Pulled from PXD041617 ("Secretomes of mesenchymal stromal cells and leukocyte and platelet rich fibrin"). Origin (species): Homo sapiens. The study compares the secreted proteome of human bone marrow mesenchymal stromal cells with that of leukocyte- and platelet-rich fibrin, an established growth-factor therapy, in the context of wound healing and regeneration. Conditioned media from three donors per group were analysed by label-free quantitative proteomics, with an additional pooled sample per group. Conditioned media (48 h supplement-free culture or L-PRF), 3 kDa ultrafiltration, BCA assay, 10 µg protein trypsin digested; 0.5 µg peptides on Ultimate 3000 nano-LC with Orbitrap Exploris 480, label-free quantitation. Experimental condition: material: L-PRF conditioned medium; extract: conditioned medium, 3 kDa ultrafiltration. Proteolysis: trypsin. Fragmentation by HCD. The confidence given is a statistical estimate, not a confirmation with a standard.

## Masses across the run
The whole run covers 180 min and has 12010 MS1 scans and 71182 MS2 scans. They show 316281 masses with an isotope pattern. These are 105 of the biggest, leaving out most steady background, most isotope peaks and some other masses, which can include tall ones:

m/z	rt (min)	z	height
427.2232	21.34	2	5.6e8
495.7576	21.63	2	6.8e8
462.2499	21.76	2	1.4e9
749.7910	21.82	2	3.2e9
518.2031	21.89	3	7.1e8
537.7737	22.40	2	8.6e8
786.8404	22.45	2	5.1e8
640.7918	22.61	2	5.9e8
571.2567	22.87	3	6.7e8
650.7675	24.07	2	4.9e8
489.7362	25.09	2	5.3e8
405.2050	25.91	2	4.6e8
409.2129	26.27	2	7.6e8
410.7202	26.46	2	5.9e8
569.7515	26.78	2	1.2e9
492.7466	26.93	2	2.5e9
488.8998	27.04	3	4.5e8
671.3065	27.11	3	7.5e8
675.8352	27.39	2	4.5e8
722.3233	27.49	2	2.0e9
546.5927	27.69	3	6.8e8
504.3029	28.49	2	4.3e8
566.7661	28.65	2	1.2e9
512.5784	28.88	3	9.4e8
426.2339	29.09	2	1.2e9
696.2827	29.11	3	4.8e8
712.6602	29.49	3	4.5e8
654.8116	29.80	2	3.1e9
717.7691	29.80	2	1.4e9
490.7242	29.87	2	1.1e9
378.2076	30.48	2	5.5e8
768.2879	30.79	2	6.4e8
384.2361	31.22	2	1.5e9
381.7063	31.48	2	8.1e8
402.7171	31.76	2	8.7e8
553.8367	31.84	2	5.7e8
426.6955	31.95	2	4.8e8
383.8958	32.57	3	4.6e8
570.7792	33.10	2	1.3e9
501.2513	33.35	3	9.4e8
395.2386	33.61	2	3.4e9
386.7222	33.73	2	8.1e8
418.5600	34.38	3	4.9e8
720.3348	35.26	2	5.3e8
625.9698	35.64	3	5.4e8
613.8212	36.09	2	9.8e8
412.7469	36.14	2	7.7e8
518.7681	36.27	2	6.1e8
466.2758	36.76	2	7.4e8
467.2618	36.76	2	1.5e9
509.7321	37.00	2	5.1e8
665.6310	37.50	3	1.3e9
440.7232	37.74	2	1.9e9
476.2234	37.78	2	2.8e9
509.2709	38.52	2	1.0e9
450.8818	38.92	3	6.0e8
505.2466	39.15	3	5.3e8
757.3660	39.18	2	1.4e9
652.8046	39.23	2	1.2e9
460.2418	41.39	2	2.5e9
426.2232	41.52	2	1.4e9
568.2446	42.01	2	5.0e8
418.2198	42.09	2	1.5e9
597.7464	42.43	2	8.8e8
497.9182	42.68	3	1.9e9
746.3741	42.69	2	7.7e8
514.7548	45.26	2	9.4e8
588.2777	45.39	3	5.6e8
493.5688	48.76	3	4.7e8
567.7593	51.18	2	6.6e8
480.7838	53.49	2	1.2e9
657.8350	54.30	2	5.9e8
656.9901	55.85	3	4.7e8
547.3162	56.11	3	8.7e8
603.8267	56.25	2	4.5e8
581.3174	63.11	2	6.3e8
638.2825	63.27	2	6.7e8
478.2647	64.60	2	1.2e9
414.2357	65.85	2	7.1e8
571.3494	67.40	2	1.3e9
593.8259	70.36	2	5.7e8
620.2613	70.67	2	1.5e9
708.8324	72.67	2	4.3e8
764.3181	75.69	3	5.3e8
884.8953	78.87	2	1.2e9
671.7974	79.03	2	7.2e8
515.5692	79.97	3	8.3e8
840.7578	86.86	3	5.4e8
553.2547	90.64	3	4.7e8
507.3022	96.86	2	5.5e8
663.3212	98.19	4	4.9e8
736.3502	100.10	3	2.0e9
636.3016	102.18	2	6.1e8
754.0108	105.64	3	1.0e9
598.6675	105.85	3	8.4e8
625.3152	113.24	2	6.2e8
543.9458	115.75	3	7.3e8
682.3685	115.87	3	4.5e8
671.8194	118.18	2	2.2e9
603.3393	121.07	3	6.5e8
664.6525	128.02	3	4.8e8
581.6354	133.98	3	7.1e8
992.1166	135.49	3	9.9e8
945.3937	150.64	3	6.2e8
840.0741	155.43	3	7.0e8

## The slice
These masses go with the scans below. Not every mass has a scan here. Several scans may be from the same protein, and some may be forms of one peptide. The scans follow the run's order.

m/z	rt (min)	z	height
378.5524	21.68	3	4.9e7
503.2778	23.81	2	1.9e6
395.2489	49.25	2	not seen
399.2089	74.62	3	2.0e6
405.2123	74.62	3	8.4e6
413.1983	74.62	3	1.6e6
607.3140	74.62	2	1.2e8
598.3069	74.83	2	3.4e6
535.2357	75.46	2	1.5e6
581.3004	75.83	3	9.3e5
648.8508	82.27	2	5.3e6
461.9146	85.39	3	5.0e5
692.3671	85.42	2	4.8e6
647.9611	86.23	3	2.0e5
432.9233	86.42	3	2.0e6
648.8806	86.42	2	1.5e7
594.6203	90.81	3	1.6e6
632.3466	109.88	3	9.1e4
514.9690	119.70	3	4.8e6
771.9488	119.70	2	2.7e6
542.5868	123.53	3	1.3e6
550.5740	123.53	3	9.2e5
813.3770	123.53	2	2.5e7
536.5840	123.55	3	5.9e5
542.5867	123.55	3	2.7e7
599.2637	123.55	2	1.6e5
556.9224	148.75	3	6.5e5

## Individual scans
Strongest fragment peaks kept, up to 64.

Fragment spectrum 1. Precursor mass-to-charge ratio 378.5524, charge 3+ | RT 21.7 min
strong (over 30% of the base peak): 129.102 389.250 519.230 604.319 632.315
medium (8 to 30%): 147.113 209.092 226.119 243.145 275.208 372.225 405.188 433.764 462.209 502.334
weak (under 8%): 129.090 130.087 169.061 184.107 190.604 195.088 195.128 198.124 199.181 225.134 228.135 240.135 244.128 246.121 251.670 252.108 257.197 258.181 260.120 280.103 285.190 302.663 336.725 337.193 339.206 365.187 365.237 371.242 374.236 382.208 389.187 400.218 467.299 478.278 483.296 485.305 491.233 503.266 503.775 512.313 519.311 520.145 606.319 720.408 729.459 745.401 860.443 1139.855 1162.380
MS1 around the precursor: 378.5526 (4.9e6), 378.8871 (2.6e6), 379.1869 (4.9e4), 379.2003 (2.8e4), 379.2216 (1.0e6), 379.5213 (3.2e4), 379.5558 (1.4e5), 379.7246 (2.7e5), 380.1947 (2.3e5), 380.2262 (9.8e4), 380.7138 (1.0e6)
Ion assignments: 147.113 y1 +K; 275.208 y2 +K; 389.250 y3 +N; 195.128 y3++; 502.334 y4 +I; 251.670 y4++; 336.725 y6++ +GL; 729.459 y7 +G; 365.237 y7++; 433.764 y8++ +H; 483.296 y9++ +V; 169.061 b2 +[-18.0106]-EG; 405.188 b4 +VH; 462.209 b5 +G; 519.230 b6 +G; 260.120 b6++; 632.315 b7 +L; 745.401 b8 +I; 129.102 y1-H2O; 130.087 y1-NH3; 257.197 y2-H2O; 258.181 y2-NH3; 371.242 y3-H2O; 372.225 y3-NH3; 485.305 y4-NH3; 240.135 a3; 491.233 a6; 604.319 a7; 195.088 int(HG); 228.135 int(IN); 243.145 int(NK); 252.108 int(HGG)
Ranked matches:
#1 [-18.0106]-EGVHGGLINKK (more likely than not)
Source protein: Profilin-1 (PFN1, P07737), if the peptide is right

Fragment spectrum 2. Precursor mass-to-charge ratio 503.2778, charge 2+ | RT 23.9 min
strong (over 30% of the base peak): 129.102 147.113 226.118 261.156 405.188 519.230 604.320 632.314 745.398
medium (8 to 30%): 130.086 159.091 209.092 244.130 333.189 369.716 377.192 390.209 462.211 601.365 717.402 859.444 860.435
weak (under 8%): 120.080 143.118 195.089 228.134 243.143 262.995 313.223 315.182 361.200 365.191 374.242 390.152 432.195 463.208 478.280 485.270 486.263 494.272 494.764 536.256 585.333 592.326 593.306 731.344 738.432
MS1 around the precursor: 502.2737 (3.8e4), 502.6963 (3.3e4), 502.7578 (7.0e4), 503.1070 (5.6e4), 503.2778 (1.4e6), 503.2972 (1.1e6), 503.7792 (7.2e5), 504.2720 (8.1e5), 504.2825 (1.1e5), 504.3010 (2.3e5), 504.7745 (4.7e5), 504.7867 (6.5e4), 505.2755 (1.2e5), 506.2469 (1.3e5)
Ion assignments: 147.113 y1 +K; 261.156 y2 +N; 374.242 y3 +I; 601.365 y6 +GGL; 738.432 y7 +H; 369.716 y7++; 405.188 b4; 462.211 b5 +G; 519.230 b6 +G; 632.314 b7 +L; 745.398 b8 +I; 859.444 b9 +N; 129.102 y1-H2O; 130.086 y1-NH3; 243.143 y2-H2O; 244.130 y2-NH3; 361.200 y7-NH3++; 377.192 a4; 604.320 a7; 717.402 a8; 494.272 precursor-H2O++; 494.764 precursor-NH3++; 195.089 int(HG); 228.134 int(IN); 365.191 int(HGGL)
Ranked matches:
#1 [-18.0106]-EGVHGGLINK (more likely than not)
Source protein: Profilin-1 (PFN1, P07737), if the peptide is right

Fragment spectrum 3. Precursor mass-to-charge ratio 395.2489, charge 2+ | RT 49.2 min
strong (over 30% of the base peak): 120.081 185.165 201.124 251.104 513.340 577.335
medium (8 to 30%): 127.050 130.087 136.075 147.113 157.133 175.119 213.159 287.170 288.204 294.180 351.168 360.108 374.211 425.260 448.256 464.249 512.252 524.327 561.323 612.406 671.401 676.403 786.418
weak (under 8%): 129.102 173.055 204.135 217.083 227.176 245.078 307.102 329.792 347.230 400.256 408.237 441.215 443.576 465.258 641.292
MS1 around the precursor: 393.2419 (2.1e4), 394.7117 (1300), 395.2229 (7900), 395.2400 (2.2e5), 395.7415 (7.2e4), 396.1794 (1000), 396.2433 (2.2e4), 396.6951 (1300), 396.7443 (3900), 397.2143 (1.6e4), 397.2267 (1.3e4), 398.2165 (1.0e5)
Ion assignments: 147.113 y1 +K; 204.135 y2 +G; 351.168 y3 +M[+15.9949]; 464.249 y4 +L; 577.335 y5 +L; 676.403 y6 +V; 213.159 b2 +LV; 129.102 y1-H2O; 130.087 y1-NH3; 287.170 y3-CH4SO; 400.256 y4-CH4SO; 513.340 y5-CH4SO; 612.406 y6-CH4SO; 185.165 a2; 374.211 int(LLM[+15.9949])
Ranked matches:
#1 LVLLM[+15.9949]GK (almost certain)
Source protein: Profilin-1 (PFN1, P07737)

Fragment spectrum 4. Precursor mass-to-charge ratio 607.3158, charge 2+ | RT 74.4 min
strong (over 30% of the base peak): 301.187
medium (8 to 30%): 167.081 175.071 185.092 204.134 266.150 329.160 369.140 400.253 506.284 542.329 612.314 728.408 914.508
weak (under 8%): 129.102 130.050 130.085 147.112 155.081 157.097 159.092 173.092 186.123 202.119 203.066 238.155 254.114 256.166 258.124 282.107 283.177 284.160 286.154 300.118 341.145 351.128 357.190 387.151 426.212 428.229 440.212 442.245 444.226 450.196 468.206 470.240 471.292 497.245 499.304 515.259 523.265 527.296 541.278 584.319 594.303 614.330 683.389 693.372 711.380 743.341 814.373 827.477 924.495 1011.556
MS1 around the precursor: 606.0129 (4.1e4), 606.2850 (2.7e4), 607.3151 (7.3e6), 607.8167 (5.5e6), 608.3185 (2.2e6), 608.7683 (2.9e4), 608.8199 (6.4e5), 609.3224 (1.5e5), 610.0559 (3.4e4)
Ion assignments: 147.112 y1 +K; 204.134 y2 +G; 301.187 y3 +P; 400.253 y4 +V; 471.292 y5 +A; 542.329 y6 +A; 728.408 y7 +W; 827.477 y8 +V; 914.508 y9 +S; 1011.556 y10 +P; 506.284 y10++; 203.066 b2 +DS; 300.118 b3 +P; 387.151 b4 +S; 743.341 b7 +VWA; 814.373 b8 +A; 129.102 y1-H2O; 130.085 y1-NH3; 186.123 y2-H2O; 283.177 y3-H2O; 284.160 y3-NH3; 711.380 y7-NH3; 282.107 b3-H2O; 369.140 b4-H2O; 468.206 b5-H2O; 175.071 a2; 155.081 int(PG); 157.097 int(SP-CO); 167.081 int(SP-H2O); 185.092 int(SP); 258.124 int(WA); 286.154 int(VW); 329.160 int(WAA); 357.190 int(VWA); 428.229 int(VWAA); 444.226 int(SVWA); 470.240 int(PSVW); 541.278 int(PSVWA); 612.314 int(PSVWAA); 159.092 imm. W
Ranked matches:
#1 DSPSVWAAVPGK (almost certain)
Source protein: Profilin-1 (PFN1, P07737)

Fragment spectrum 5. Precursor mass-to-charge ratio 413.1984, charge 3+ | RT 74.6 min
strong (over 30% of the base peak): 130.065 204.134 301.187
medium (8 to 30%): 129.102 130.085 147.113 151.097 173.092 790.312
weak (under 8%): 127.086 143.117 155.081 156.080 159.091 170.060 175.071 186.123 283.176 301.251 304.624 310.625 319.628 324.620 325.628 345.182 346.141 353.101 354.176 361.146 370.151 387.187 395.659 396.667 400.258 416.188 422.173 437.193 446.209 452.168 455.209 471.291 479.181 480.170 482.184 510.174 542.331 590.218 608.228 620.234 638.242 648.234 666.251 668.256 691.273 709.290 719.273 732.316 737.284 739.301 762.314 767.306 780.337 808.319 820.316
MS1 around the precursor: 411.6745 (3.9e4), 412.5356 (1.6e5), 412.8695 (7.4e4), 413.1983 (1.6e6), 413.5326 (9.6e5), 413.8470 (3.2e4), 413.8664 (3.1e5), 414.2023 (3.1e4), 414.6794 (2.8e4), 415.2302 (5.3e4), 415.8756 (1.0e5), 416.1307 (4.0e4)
Relative to scan 4, this peptide measures about 23.96 Da heavier. The peaks in common include scan 4's y1, y2, y3, y4, y5 and y6. Shifted by that mass: scan 4's b7 to 767.306.
Ion assignments: 147.113 y1 +K; 204.134 y2 +G; 301.187 y3 +P; 151.097 y3++; 400.258 y4 +V; 471.291 y5 +A; 542.331 y6 +A; 510.174 b5; 767.306 b7 +WA; 129.102 y1-H2O; 130.085 y1-NH3; 186.123 y2-H2O; 283.176 y3-H2O; 820.316 b8-H2O; 482.184 a5; 739.301 a7; 127.086 int(PG-CO); 155.081 int(PG); 159.091 imm. W
Ranked matches:
#1 DSPSVWAAVPGK and an aluminium ion in place of three protons (+23.958 Da), position not fixed by the fragments (highly likely)
Source protein: Profilin-1 (PFN1, P07737)

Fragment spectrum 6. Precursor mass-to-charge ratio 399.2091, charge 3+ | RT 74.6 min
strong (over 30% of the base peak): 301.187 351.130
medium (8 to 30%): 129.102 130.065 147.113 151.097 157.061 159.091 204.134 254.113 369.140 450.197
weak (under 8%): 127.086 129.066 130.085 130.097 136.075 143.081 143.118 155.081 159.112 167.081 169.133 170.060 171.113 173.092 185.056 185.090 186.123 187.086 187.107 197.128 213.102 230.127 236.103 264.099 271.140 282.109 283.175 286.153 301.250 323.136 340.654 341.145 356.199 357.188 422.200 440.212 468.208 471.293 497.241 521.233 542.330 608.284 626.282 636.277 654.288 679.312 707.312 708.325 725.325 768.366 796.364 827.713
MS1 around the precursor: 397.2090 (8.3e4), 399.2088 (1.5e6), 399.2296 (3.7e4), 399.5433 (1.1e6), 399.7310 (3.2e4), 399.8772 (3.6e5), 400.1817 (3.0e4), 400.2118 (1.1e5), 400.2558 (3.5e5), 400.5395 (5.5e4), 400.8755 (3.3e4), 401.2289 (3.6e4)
Ion assignments: 147.113 y1 +K; 204.134 y2 +G; 301.187 y3 +P; 151.097 y3++; 471.293 y5 +AV; 542.330 y6 +A; 185.056 b2 +D[-18.0106]S; 282.109 b3 +P; 369.140 b4 +S; 468.208 b5 +V; 654.288 b6 +W; 725.325 b7 +A; 796.364 b8 +A; 129.102 y1-H2O; 130.085 y1-NH3; 186.123 y2-H2O; 187.107 y2-NH3; 283.175 y3-H2O; 356.199 y7-NH3++; 264.099 b3-H2O; 351.130 b4-H2O; 450.197 b5-H2O; 636.277 b6-H2O; 707.312 b7-H2O; 157.061 a2; 254.113 a3; 341.145 a4; 440.212 a5; 768.366 a8; 127.086 int(PG-CO); 143.081 int(AA); 143.118 int(AV-CO); 155.081 int(PG); 169.133 int(VP-CO); 171.113 int(AV); 197.128 int(VP); 286.153 int(VW); 159.091 imm. W
Ranked matches:
#1 D[-18.0106]SPSVWAAVPGK (about even)
#2 DS[-18.0106]PSVWAAVPGK (about even)
#3 DSPS[-18.0106]VWAAVPGK (less likely)
Positional isomers that this scan does not fully resolve.
Source protein: Profilin-1 (PFN1, P07737)

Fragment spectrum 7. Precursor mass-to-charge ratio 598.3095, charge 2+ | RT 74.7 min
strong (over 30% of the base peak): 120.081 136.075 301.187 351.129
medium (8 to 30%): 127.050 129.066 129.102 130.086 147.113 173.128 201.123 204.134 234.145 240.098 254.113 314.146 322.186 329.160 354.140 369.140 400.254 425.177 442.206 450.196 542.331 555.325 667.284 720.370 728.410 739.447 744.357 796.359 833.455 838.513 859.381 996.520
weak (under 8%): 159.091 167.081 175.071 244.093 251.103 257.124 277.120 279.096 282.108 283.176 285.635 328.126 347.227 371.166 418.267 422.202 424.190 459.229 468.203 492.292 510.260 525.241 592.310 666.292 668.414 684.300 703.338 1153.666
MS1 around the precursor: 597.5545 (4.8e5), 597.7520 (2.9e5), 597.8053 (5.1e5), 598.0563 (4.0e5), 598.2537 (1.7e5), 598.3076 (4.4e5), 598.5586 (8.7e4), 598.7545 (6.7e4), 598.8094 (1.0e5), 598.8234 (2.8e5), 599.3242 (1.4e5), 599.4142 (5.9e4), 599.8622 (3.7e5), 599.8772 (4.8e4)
Ion assignments: 147.113 y1 +K; 204.134 y2 +G; 301.187 y3 +P; 400.254 y4 +V; 542.331 y6 +AA; 728.410 y7 +W; 369.140 b4; 468.203 b5 +V; 796.359 b8 +WAA; 129.102 y1-H2O; 130.086 y1-NH3; 283.176 y3-H2O; 282.108 b3-H2O; 351.129 b4-H2O; 450.196 b5-H2O; 175.071 a2; 254.113 int(SPS[-18.0106]); 329.160 int(WAA); 159.091 imm. W
Ranked matches:
#1 DSPS[-18.0106]VWAAVPGK (about even)
#2 D[-18.0106]SPSVWAAVPGK (less likely)
#3 DS[-18.0106]PSVWAAVPGK (less likely)
Positional isomers that this scan does not fully resolve.
Source protein: Profilin-1 (PFN1, P07737)

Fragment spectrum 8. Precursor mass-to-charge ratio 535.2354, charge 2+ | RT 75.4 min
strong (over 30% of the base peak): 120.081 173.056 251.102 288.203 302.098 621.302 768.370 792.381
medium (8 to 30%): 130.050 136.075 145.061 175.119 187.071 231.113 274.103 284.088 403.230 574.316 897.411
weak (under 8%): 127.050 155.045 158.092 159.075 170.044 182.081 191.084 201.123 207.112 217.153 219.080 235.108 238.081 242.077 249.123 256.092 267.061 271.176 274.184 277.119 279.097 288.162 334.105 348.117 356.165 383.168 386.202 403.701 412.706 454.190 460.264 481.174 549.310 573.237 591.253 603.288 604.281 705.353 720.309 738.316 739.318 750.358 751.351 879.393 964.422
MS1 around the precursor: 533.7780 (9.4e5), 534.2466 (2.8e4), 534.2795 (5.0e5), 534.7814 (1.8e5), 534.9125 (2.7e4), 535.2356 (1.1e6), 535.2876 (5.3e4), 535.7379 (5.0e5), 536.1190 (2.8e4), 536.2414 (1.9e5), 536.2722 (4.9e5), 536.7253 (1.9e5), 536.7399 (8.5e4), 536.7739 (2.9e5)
Ion assignments: 175.119 y1 +R; 288.203 y2 +L; 403.230 y3 +D; 621.302 y5 +SM; 768.370 y6 +F; 897.411 y7 +E; 173.056 b2 +DG; 302.098 b3 +E; 158.092 y1-NH3; 271.176 y2-NH3; 386.202 y3-NH3; 603.288 y5-H2O; 604.281 y5-NH3; 750.358 y6-H2O; 751.351 y6-NH3; 155.045 b2-H2O; 284.088 b3-H2O; 145.061 a2; 274.103 a3; 159.075 int(GE-CO); 187.071 int(GE); 191.084 int(SM-CO); 207.112 int(FS-CO); 219.080 int(SM); 235.108 int(FS); 249.123 int(EF-CO); 277.119 int(EF); 334.105 int(SMD); 481.174 int(FSMD); 120.081 imm. F
Ranked matches:
#1 DGEFSMDLR (almost certain)
Source protein: Profilin-1 (PFN1, P07737)

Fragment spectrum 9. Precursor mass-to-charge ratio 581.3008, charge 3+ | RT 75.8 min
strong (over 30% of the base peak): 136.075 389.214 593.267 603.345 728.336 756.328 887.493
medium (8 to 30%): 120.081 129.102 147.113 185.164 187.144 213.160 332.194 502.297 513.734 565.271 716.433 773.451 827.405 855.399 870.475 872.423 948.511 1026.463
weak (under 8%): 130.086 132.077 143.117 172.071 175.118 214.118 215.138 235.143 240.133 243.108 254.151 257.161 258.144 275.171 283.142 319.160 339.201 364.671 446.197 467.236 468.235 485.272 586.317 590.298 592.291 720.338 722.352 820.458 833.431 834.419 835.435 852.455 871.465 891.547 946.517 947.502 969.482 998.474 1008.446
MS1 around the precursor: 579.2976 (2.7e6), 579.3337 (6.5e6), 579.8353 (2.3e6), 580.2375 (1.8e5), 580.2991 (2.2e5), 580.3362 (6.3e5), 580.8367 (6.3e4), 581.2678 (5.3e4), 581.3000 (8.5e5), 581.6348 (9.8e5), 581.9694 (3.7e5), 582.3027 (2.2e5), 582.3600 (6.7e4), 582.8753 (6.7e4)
Ion assignments: 147.113 y1 +K; 275.171 y2 +Q; 332.194 y3 +G; 389.214 y4 +G; 502.297 y5 +L; 603.345 y6 +T; 716.433 y7 +L; 773.451 y8 +G; 887.493 y9 +N; 446.197 b4; 593.267 b5 +F; 756.328 b6 +Y; 855.399 b7 +V; 1026.463 b9 +NG; 513.734 b9++; 129.102 y1-H2O; 130.086 y1-NH3; 257.161 y2-H2O; 258.144 y2-NH3; 485.272 y5-NH3; 586.317 y6-NH3; 870.475 y9-NH3; 1008.446 b9-H2O; 565.271 a5; 728.336 a6; 827.405 a7; 998.474 a9; 172.071 int(NG); 187.144 int(LT-CO); 214.118 int(VN); 215.138 int(LT); 243.108 int(GGQ); 120.081 imm. F; 136.075 imm. Y
Ranked matches:
#1 DRSSFYVNGLTLGGQK (almost certain)
Source protein: Profilin-1 (PFN1, P07737)

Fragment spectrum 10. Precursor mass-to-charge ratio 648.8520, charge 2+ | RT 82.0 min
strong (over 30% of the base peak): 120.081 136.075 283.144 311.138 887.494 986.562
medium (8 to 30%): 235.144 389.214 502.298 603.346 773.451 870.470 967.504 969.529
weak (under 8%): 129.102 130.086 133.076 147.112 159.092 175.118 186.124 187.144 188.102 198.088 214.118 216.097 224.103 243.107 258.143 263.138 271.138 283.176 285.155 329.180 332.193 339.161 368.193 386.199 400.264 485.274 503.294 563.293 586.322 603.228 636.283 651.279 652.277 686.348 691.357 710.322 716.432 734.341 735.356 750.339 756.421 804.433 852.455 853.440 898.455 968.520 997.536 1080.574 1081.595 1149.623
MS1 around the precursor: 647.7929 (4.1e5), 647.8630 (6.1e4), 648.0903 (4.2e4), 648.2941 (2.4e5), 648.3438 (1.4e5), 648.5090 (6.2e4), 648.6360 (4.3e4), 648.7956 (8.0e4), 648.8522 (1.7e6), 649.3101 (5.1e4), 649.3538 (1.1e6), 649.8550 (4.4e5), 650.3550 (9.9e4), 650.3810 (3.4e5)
Compared with scan 9, this peptide measures about 445.19 Da lighter. The peaks in common include scan 9's y1, y3, y4, y5, y6, y7, y8 and y9. Moved by the same mass: scan 9's b6 to 311.138 (b2 here).
Ion assignments: 147.112 y1 +K; 332.193 y3 +GQ; 389.214 y4 +G; 502.298 y5 +L; 603.346 y6 +T; 716.432 y7 +L; 773.451 y8 +G; 887.494 y9 +N; 986.562 y10 +V; 1149.623 y11 +Y; 311.138 b2 +FY; 129.102 y1-H2O; 130.086 y1-NH3; 258.143 y2-NH3; 485.274 y5-NH3; 586.322 y6-NH3; 756.421 y8-NH3; 870.470 y9-NH3; 969.529 y10-NH3; 283.144 a2; 186.124 int(VN-CO); 214.118 int(VN); 235.144 int(YV-CO); 243.107 int(GGQ); 263.138 int(YV); 271.138 int(VNG); 285.155 int(NGL); 329.180 int(TLGG); 120.081 imm. F; 136.075 imm. Y
Ranked matches:
#1 FYVNGLTLGGQK (almost certain)
Source protein: Profilin-1 (PFN1, P07737)

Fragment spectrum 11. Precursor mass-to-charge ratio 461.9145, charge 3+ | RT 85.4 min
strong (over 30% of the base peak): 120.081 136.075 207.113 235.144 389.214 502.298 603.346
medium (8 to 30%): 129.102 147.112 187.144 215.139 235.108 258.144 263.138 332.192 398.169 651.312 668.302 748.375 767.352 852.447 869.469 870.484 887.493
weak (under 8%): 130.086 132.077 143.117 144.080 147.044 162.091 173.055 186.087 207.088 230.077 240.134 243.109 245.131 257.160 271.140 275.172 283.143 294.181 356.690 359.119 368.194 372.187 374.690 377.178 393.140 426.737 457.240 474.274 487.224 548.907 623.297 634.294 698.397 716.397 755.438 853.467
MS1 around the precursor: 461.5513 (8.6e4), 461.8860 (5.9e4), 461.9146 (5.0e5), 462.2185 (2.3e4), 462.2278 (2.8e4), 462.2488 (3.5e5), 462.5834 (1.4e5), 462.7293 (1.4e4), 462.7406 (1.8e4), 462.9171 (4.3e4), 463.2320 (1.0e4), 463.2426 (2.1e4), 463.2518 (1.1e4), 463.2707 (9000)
Compared with scan 10, the neutral mass is about 87.03 Da heavier. Shared peaks include that scan's y1, y3, y4, y5, y6 and y9. Shifted by that mass: that scan's b2 to 398.169 (b3 here).
Ion assignments: 147.112 y1 +K; 275.172 y2 +Q; 332.192 y3 +G; 389.214 y4 +G; 502.298 y5 +L; 603.346 y6 +T; 887.493 y9 +NGL; 235.108 b2 +SF; 398.169 b3 +Y; 668.302 b6 +VNG; 129.102 y1-H2O; 130.086 y1-NH3; 257.160 y2-H2O; 258.144 y2-NH3; 372.187 y4-NH3; 755.438 y8-H2O; 207.113 a2; 186.087 int(GQ); 187.144 int(LT-CO); 215.139 int(LT); 235.144 int(YV-CO); 243.109 int(GGQ); 263.138 int(YV); 271.140 int(VNG); 120.081 imm. F; 136.075 imm. Y
Ranked matches:
#1 SFYVNGLTLGGQK (almost certain)
Source protein: Profilin-1 (PFN1, P07737)

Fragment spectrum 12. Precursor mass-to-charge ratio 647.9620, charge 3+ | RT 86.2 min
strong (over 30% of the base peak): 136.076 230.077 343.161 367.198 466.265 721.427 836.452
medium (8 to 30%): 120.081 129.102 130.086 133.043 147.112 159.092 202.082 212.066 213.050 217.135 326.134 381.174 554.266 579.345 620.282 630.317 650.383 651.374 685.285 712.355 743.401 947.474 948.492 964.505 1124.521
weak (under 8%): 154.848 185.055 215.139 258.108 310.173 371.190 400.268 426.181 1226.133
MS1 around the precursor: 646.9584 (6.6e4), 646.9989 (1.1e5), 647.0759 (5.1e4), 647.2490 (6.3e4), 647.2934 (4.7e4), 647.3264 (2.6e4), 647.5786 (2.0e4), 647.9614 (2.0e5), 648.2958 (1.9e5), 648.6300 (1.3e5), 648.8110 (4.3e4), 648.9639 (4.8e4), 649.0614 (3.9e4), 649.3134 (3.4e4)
Ion assignments: 147.112 y1 +K; 310.173 y2 +Y; 367.198 y3 +G; 466.265 y4 +V; 579.345 y5 +I; 650.383 y6 +A; 721.427 y7 +A; 836.452 y8 +D; 964.505 y9 +Q; 1124.521 y10 +C[+57.0215]; 230.077 b2 +DN; 343.161 b3 +L; 129.102 y1-H2O; 130.086 y1-NH3; 947.474 y9-NH3; 554.266 y10-NH3++; 212.066 b2-H2O; 213.050 b2-NH3; 326.134 b3-NH3; 202.082 a2; 258.108 int(DAA); 371.190 int(DAAI); 133.043 imm. C(cam); 136.076 imm. Y
Ranked matches:
#1 DNLMADGTC[+57.0215]QDAAIVGYK (almost certain)
Source protein: Profilin-1 (PFN1, P07737)

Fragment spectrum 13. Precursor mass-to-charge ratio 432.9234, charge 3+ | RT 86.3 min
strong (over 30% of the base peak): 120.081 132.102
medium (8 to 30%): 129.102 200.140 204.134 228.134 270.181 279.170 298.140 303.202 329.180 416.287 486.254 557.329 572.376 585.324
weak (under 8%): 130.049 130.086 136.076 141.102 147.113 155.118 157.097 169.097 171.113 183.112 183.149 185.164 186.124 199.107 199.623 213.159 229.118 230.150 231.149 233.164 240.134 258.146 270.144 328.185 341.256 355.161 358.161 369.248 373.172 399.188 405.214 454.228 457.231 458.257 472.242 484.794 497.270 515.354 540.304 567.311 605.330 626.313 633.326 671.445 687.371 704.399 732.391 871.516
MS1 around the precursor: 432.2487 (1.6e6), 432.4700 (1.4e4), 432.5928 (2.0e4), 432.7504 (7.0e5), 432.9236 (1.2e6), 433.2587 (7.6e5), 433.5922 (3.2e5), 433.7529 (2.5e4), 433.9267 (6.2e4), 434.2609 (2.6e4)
Ion assignments: 147.113 y1 +K; 204.134 y2 +G; 303.202 y3 +V; 416.287 y4 +L; 515.354 y5 +V; 572.376 y6 +G; 671.445 y7 +V; 871.516 y9 +AE; 484.794 y10++ +P; 228.134 b2 +NI; 329.180 b3 +T; 497.270 b5 +PA; 626.313 b6 +E; 129.102 y1-H2O; 130.086 y1-NH3; 186.124 y2-H2O; 200.140 a2; 270.144 int(TPA); 270.181 int(GVL); 298.140 int(PAE); 369.248 int(VGVL); 399.188 int(TPAE); 454.228 int(PAEVG)
Ranked matches:
#1 NITPAEVGVLVGK (almost certain)
Source protein: Profilin-1 (PFN1, P07737)

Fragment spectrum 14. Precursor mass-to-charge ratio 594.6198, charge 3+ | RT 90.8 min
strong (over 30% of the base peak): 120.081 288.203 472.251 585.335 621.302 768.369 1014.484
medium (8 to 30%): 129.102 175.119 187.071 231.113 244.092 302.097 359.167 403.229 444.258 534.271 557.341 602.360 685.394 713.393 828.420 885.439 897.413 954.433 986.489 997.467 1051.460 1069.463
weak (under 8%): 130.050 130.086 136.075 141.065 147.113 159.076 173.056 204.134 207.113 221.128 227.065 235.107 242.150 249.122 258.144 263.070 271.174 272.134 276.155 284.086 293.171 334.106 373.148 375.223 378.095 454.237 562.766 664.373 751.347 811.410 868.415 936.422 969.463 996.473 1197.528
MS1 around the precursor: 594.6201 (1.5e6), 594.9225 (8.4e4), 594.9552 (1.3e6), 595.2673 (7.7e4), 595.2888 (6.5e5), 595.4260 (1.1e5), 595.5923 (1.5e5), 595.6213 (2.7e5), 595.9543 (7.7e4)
Against scan 8, this peptide measures about 712.38 Da heavier. Shared peaks include scan 8's y1, y2, y3, y5, y6 and y7. Shifted by that mass: that scan's b2 to 885.439 (b8 here), b3 to 1014.484 (b9 here).
Ion assignments: 175.119 y1 +R; 288.203 y2 +L; 403.229 y3 +D; 534.271 y4 +M; 621.302 y5 +S; 768.369 y6 +F; 897.413 y7 +E; 954.433 y8 +G; 1069.463 y9 +D; 1197.528 y10 +Q; 272.134 b2 +RD; 359.167 b3 +S; 472.251 b4 +L; 585.335 b5 +L; 293.171 b5++; 713.393 b6 +Q; 828.420 b7 +D; 885.439 b8 +G; 1014.484 b9 +E; 271.174 y2-NH3; 751.347 y6-NH3; 936.422 y8-H2O; 454.237 b4-H2O; 868.415 b8-NH3; 996.473 b9-H2O; 444.258 a4; 557.341 a5; 685.394 a6; 986.489 a9; 159.076 int(GE-CO); 173.056 int(DG); 187.071 int(GE); 207.113 int(FS-CO); 235.107 int(FS); 242.150 int(LQ); 244.092 int(QD); 284.086 int(DGE-H2O); 302.097 int(DGE); 334.106 int(SMD); 120.081 imm. F
Ranked matches:
#1 RDSLLQDGEFSMDLR (almost certain)
Source protein: Profilin-1 (PFN1, P07737)

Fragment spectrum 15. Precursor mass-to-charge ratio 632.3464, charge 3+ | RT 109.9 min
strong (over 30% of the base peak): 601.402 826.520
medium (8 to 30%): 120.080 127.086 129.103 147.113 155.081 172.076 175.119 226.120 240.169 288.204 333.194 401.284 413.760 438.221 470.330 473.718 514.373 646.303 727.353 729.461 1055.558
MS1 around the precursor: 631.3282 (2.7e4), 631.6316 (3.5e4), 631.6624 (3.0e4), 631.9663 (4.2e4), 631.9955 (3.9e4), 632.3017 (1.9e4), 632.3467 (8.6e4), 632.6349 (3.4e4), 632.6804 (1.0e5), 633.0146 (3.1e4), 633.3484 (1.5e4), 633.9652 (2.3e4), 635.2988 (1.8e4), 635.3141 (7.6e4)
Ion assignments: 175.119 y1 +R; 288.204 y2 +L; 401.284 y3 +L; 514.373 y4 +I; 601.402 y5 +S; 729.461 y6 +Q; 826.520 y7 +P; 413.760 y7++; 155.081 b2 +GP; 727.353 b8; 127.086 a2; 240.169 a3; 226.120 int(PQ)
Ranked matches:
#1 GPITSAAELNDPQSILLR (almost certain)
Source protein: Endoglin (ENG, P17813)

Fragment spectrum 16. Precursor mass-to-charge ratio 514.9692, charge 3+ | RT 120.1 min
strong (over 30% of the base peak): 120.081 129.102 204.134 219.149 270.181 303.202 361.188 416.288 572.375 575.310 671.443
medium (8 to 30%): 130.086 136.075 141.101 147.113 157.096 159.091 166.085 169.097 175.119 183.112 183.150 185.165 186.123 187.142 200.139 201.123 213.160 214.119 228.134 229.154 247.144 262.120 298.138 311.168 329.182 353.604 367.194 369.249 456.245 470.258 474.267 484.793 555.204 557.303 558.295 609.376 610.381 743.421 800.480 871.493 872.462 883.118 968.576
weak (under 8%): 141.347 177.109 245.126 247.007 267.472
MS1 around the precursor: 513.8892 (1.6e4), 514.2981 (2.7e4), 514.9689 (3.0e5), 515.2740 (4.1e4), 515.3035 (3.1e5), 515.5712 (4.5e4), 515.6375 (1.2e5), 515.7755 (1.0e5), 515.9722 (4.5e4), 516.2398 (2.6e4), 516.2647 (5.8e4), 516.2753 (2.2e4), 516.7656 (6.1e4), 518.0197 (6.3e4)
Against scan 13, the neutral mass is about 246.14 Da heavier. Shared peaks include scan 13's y1, y2, y3, y4, y6, y7 and y10++. Shifted by that mass: scan 13's b2 to 474.267 (b4 here), b6 to 872.462 (b8 here).
Ion assignments: 147.113 y1 +K; 204.134 y2 +G; 303.202 y3 +V; 416.288 y4 +L; 572.375 y6 +GV; 671.443 y7 +V; 800.480 y8 +E; 968.576 y10 +PA; 484.793 y10++; 247.144 b2 +FV; 361.188 b3 +N; 474.267 b4 +I; 872.462 b8; 129.102 y1-H2O; 130.086 y1-NH3; 186.123 y2-H2O; 557.303 b5-H2O; 558.295 b5-NH3; 219.149 a2; 141.101 int(PA-CO); 157.096 int(VG); 169.097 int(PA); 185.165 int(VL-CO); 200.139 int(NI-CO); 213.160 int(VL); 214.119 int(VN); 228.134 int(NI); 270.181 int(GVL); 298.138 int(PAE); 311.168 int(NIT-H2O); 329.182 int(NIT); 369.249 int(VGVL); 120.081 imm. F
Ranked matches:
#1 FVNITPAEVGVLVGK (almost certain)
Source protein: Profilin-1 (PFN1, P07737)

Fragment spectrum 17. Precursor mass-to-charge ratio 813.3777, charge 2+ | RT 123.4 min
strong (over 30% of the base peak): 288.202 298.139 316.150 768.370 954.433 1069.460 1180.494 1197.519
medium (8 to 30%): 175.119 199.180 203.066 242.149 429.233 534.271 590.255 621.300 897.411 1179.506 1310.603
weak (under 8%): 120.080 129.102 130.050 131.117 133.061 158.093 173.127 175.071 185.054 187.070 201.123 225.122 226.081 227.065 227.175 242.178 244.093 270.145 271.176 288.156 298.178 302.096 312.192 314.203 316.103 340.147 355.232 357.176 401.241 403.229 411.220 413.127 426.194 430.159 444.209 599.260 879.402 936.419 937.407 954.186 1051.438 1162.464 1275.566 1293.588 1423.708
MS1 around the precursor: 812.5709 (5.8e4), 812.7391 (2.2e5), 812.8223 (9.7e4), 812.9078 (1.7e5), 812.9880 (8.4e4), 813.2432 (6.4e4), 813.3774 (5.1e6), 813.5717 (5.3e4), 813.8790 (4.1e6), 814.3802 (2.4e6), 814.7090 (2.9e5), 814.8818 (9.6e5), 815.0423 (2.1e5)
Relative to scan 14, the neutral mass is about 156.10 Da lighter. Recurring here: that scan's y3, y4, y5, y6, y7, y8, y9 and y10. Shifted by that mass: that scan's b3 to 203.066 (b2 here), b4 to 316.150 (b3 here), b5 to 429.233 (b4 here).
Ion assignments: 175.119 y1 +R; 288.202 y2 +L; 403.229 y3 +D; 534.271 y4 +M; 621.300 y5 +S; 768.370 y6 +F; 897.411 y7 +E; 954.433 y8 +G; 1069.460 y9 +D; 1197.519 y10 +Q; 599.260 y10++; 1310.603 y11 +L; 203.066 b2 +DS; 316.150 b3 +L; 429.233 b4 +L; 158.093 y1-NH3; 271.176 y2-NH3; 879.402 y7-H2O; 936.419 y8-H2O; 937.407 y8-NH3; 1179.506 y10-H2O; 1180.494 y10-NH3; 590.255 y10-H2O++; 185.054 b2-H2O; 298.139 b3-H2O; 411.220 b4-H2O; 175.071 a2; 288.156 a3; 401.241 a4; 173.127 int(SL-CO); 187.070 int(GE); 199.180 int(LL-CO); 201.123 int(SL); 227.175 int(LL); 242.149 int(LQ); 244.093 int(QD); 302.096 int(DGE); 355.232 int(LLQ); 357.176 int(LQD); 430.159 int(QDGE); 120.080 imm. F
Ranked matches:
#1 DSLLQDGEFSMDLR (almost certain)
Source protein: Profilin-1 (PFN1, P07737)

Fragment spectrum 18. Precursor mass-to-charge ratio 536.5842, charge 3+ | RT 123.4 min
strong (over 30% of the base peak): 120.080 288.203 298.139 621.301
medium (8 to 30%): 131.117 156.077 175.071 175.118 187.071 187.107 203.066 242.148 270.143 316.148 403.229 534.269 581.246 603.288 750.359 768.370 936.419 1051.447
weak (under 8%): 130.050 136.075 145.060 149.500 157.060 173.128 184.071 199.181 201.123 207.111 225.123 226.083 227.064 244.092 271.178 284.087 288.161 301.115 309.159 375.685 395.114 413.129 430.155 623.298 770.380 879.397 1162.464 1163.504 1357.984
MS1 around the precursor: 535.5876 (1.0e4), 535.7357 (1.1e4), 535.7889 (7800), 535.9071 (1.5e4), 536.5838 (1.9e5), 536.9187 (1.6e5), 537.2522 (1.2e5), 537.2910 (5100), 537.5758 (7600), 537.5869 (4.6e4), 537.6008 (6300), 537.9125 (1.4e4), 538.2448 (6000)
Ion assignments: no assignments
Ranked matches: not identified

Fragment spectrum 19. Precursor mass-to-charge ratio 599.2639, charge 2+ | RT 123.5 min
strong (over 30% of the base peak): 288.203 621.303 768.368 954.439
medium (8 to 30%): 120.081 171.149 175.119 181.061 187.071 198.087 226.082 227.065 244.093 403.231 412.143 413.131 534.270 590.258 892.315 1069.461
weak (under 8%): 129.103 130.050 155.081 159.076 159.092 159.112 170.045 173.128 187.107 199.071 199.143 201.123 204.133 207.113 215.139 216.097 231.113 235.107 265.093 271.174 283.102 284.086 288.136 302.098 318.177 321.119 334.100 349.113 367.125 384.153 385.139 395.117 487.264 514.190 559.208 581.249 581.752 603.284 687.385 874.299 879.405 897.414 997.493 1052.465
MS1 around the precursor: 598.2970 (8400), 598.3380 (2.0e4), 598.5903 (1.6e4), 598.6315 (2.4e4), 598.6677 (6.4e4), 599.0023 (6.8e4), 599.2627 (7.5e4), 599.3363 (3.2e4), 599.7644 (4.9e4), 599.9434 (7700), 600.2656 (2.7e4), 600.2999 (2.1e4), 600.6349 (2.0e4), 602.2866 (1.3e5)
Compared with scan 8, the neutral mass is about 128.06 Da heavier. The peaks in common include that scan's y1, y2, y3, y5, y6 and y7.
Ion assignments: 175.119 y1 +R; 288.203 y2 +L; 403.231 y3 +D; 534.270 y4 +M; 621.303 y5 +S; 768.368 y6 +F; 897.414 y7 +E; 954.439 y8 +G; 1069.461 y9 +D; 244.093 b2 +QD; 271.174 y2-NH3; 879.405 y7-H2O; 226.082 b2-H2O; 227.065 b2-NH3; 283.102 b3-H2O; 284.086 b3-NH3; 412.143 b4-H2O; 413.131 b4-NH3; 892.315 b8-H2O; 216.097 a2; 590.258 precursor-H2O++; 159.076 int(GE-CO); 187.071 int(GE); 207.113 int(FS-CO); 235.107 int(FS); 302.098 int(DGE); 120.081 imm. F
Ranked matches:
#1 QDGEFSMDLR (almost certain)
Source protein: Profilin-1 (PFN1, P07737)

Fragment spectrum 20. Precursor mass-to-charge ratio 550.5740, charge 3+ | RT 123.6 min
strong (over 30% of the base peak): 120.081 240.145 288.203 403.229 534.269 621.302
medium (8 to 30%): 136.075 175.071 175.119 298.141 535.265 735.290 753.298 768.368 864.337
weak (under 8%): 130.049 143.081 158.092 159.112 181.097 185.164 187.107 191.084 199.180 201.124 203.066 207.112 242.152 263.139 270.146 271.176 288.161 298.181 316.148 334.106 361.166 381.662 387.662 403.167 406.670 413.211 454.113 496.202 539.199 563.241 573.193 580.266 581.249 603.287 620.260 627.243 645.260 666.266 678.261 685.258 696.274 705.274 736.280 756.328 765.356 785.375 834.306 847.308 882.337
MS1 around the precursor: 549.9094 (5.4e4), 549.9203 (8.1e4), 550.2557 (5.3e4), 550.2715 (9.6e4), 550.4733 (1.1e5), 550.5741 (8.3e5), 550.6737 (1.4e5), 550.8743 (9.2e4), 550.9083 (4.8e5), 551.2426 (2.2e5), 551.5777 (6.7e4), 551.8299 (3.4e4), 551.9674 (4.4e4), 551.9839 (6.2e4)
Compared with scan 17, the neutral mass is about 23.96 Da heavier. The peaks in common include scan 17's b2, b3, y1, y2, y3, y4, y5 and y6.
Ion assignments: 175.119 y1 +R; 288.203 y2 +L; 403.229 y3 +D; 534.269 y4 +M; 621.302 y5 +S; 768.368 y6 +F; 203.066 b2 +DS; 316.148 b3 +L; 696.274 b6 +LQD[+23.9581]; 753.298 b7 +G; 882.337 b8 +E; 158.092 y1-NH3; 271.176 y2-NH3; 603.287 y5-H2O; 298.141 b3-H2O; 678.261 b6-H2O; 735.290 b7-H2O; 736.280 b7-NH3; 864.337 b8-H2O; 175.071 a2; 201.124 int(SL); 334.106 int(SMD); 454.113 int(QD[+23.9581]GE); 120.081 imm. F
Ranked matches:
#1 DSLLQDGEFSMDLR plus an aluminium ion in place of three protons (+23.958 Da), site not determined (highly likely)
Source protein: Profilin-1 (PFN1, P07737)

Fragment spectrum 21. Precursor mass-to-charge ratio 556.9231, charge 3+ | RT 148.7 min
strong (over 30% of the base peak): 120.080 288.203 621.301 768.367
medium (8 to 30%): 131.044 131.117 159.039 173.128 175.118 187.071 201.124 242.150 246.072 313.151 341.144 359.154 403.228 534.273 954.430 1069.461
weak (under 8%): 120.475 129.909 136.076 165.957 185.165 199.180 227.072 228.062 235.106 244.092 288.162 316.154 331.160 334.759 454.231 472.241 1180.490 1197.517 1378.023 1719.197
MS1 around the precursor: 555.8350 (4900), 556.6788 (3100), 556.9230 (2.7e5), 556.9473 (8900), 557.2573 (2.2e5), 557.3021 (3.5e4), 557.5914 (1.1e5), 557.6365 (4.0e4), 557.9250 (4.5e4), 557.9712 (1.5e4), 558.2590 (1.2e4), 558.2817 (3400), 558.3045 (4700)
Against scan 17, this peptide measures about 43.01 Da heavier. Shared peaks include that scan's y2, y3, y4, y5, y6, y8, y9 and y10. Moved by the same mass: scan 17's b2 to 246.072, b3 to 359.154, b4 to 472.241.
Ion assignments: 175.118 y1 +R; 288.203 y2 +L; 403.228 y3 +D; 534.273 y4 +M; 621.301 y5 +S; 768.367 y6 +F; 954.430 y8 +GE; 1069.461 y9 +D; 1197.517 y10 +Q; 159.039 b1 +[+43.0058]-D; 246.072 b2 +S; 359.154 b3 +L; 472.241 b4 +L; 1180.490 y10-NH3; 228.062 b2-H2O; 341.144 b3-H2O; 454.231 b4-H2O; 131.044 a1; 331.160 a3; 173.128 int(SL-CO); 187.071 int(GE); 201.124 int(SL); 235.106 int(FS); 242.150 int(LQ); 244.092 int(QD); 120.080 imm. F
Ranked matches:
#1 [+43.0058]-DSLLQDGEFSMDLR (highly likely)
Source protein: Profilin-1 (PFN1, P07737)

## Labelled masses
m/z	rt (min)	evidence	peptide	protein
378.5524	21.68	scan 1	[-18.0106]-EGVHGGLINKK (uncertain)	PFN1, if the peptide is right
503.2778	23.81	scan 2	[-18.0106]-EGVHGGLINK (uncertain)	PFN1, if the peptide is right
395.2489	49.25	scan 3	LVLLM[+15.9949]GK	PFN1
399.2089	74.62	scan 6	D[-18.0106]SPSVWAAVPGK (site uncertain)	PFN1
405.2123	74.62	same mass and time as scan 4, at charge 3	DSPSVWAAVPGK	PFN1
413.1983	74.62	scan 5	DSPSVWAAVPGK plus an aluminium ion in place of three protons (+23.958 Da), site not determined	PFN1
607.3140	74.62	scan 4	DSPSVWAAVPGK	PFN1
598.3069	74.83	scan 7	DSPS[-18.0106]VWAAVPGK (site uncertain)	PFN1
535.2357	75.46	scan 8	DGEFSMDLR	PFN1
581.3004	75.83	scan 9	DRSSFYVNGLTLGGQK	PFN1
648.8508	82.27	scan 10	FYVNGLTLGGQK	PFN1
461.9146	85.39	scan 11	SFYVNGLTLGGQK	PFN1
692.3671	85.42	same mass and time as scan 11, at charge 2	SFYVNGLTLGGQK	PFN1
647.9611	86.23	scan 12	DNLMADGTC[+57.0215]QDAAIVGYK	PFN1
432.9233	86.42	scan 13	NITPAEVGVLVGK	PFN1
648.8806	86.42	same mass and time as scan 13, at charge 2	NITPAEVGVLVGK	PFN1
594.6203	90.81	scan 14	RDSLLQDGEFSMDLR	PFN1
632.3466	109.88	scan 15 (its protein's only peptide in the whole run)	GPITSAAELNDPQSILLR	ENG (rests on one peptide)
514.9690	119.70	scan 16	FVNITPAEVGVLVGK	PFN1
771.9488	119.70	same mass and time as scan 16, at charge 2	FVNITPAEVGVLVGK	PFN1
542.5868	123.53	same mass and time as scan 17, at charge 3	DSLLQDGEFSMDLR	PFN1
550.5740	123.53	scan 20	DSLLQDGEFSMDLR with an aluminium ion in place of three protons (+23.958 Da) (unlocalised)	PFN1
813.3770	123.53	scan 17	DSLLQDGEFSMDLR	PFN1
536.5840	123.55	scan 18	no label	-
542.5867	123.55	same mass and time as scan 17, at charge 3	DSLLQDGEFSMDLR	PFN1
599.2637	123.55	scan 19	QDGEFSMDLR	PFN1
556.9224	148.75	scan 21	[+43.0058]-DSLLQDGEFSMDLR	PFN1

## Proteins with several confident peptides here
- Scans 3, 4, 5, 6, 7, 8, 9, 10, 11, 12, 13, 14, 16, 17, 19, 20 and 21: 12 peptides of Profilin-1 (PFN1, P07737). These scans cover residues 9-38, 40-70, 75-89 and 110-116 of its 140 residues. Scans 1 and 2 may belong here too.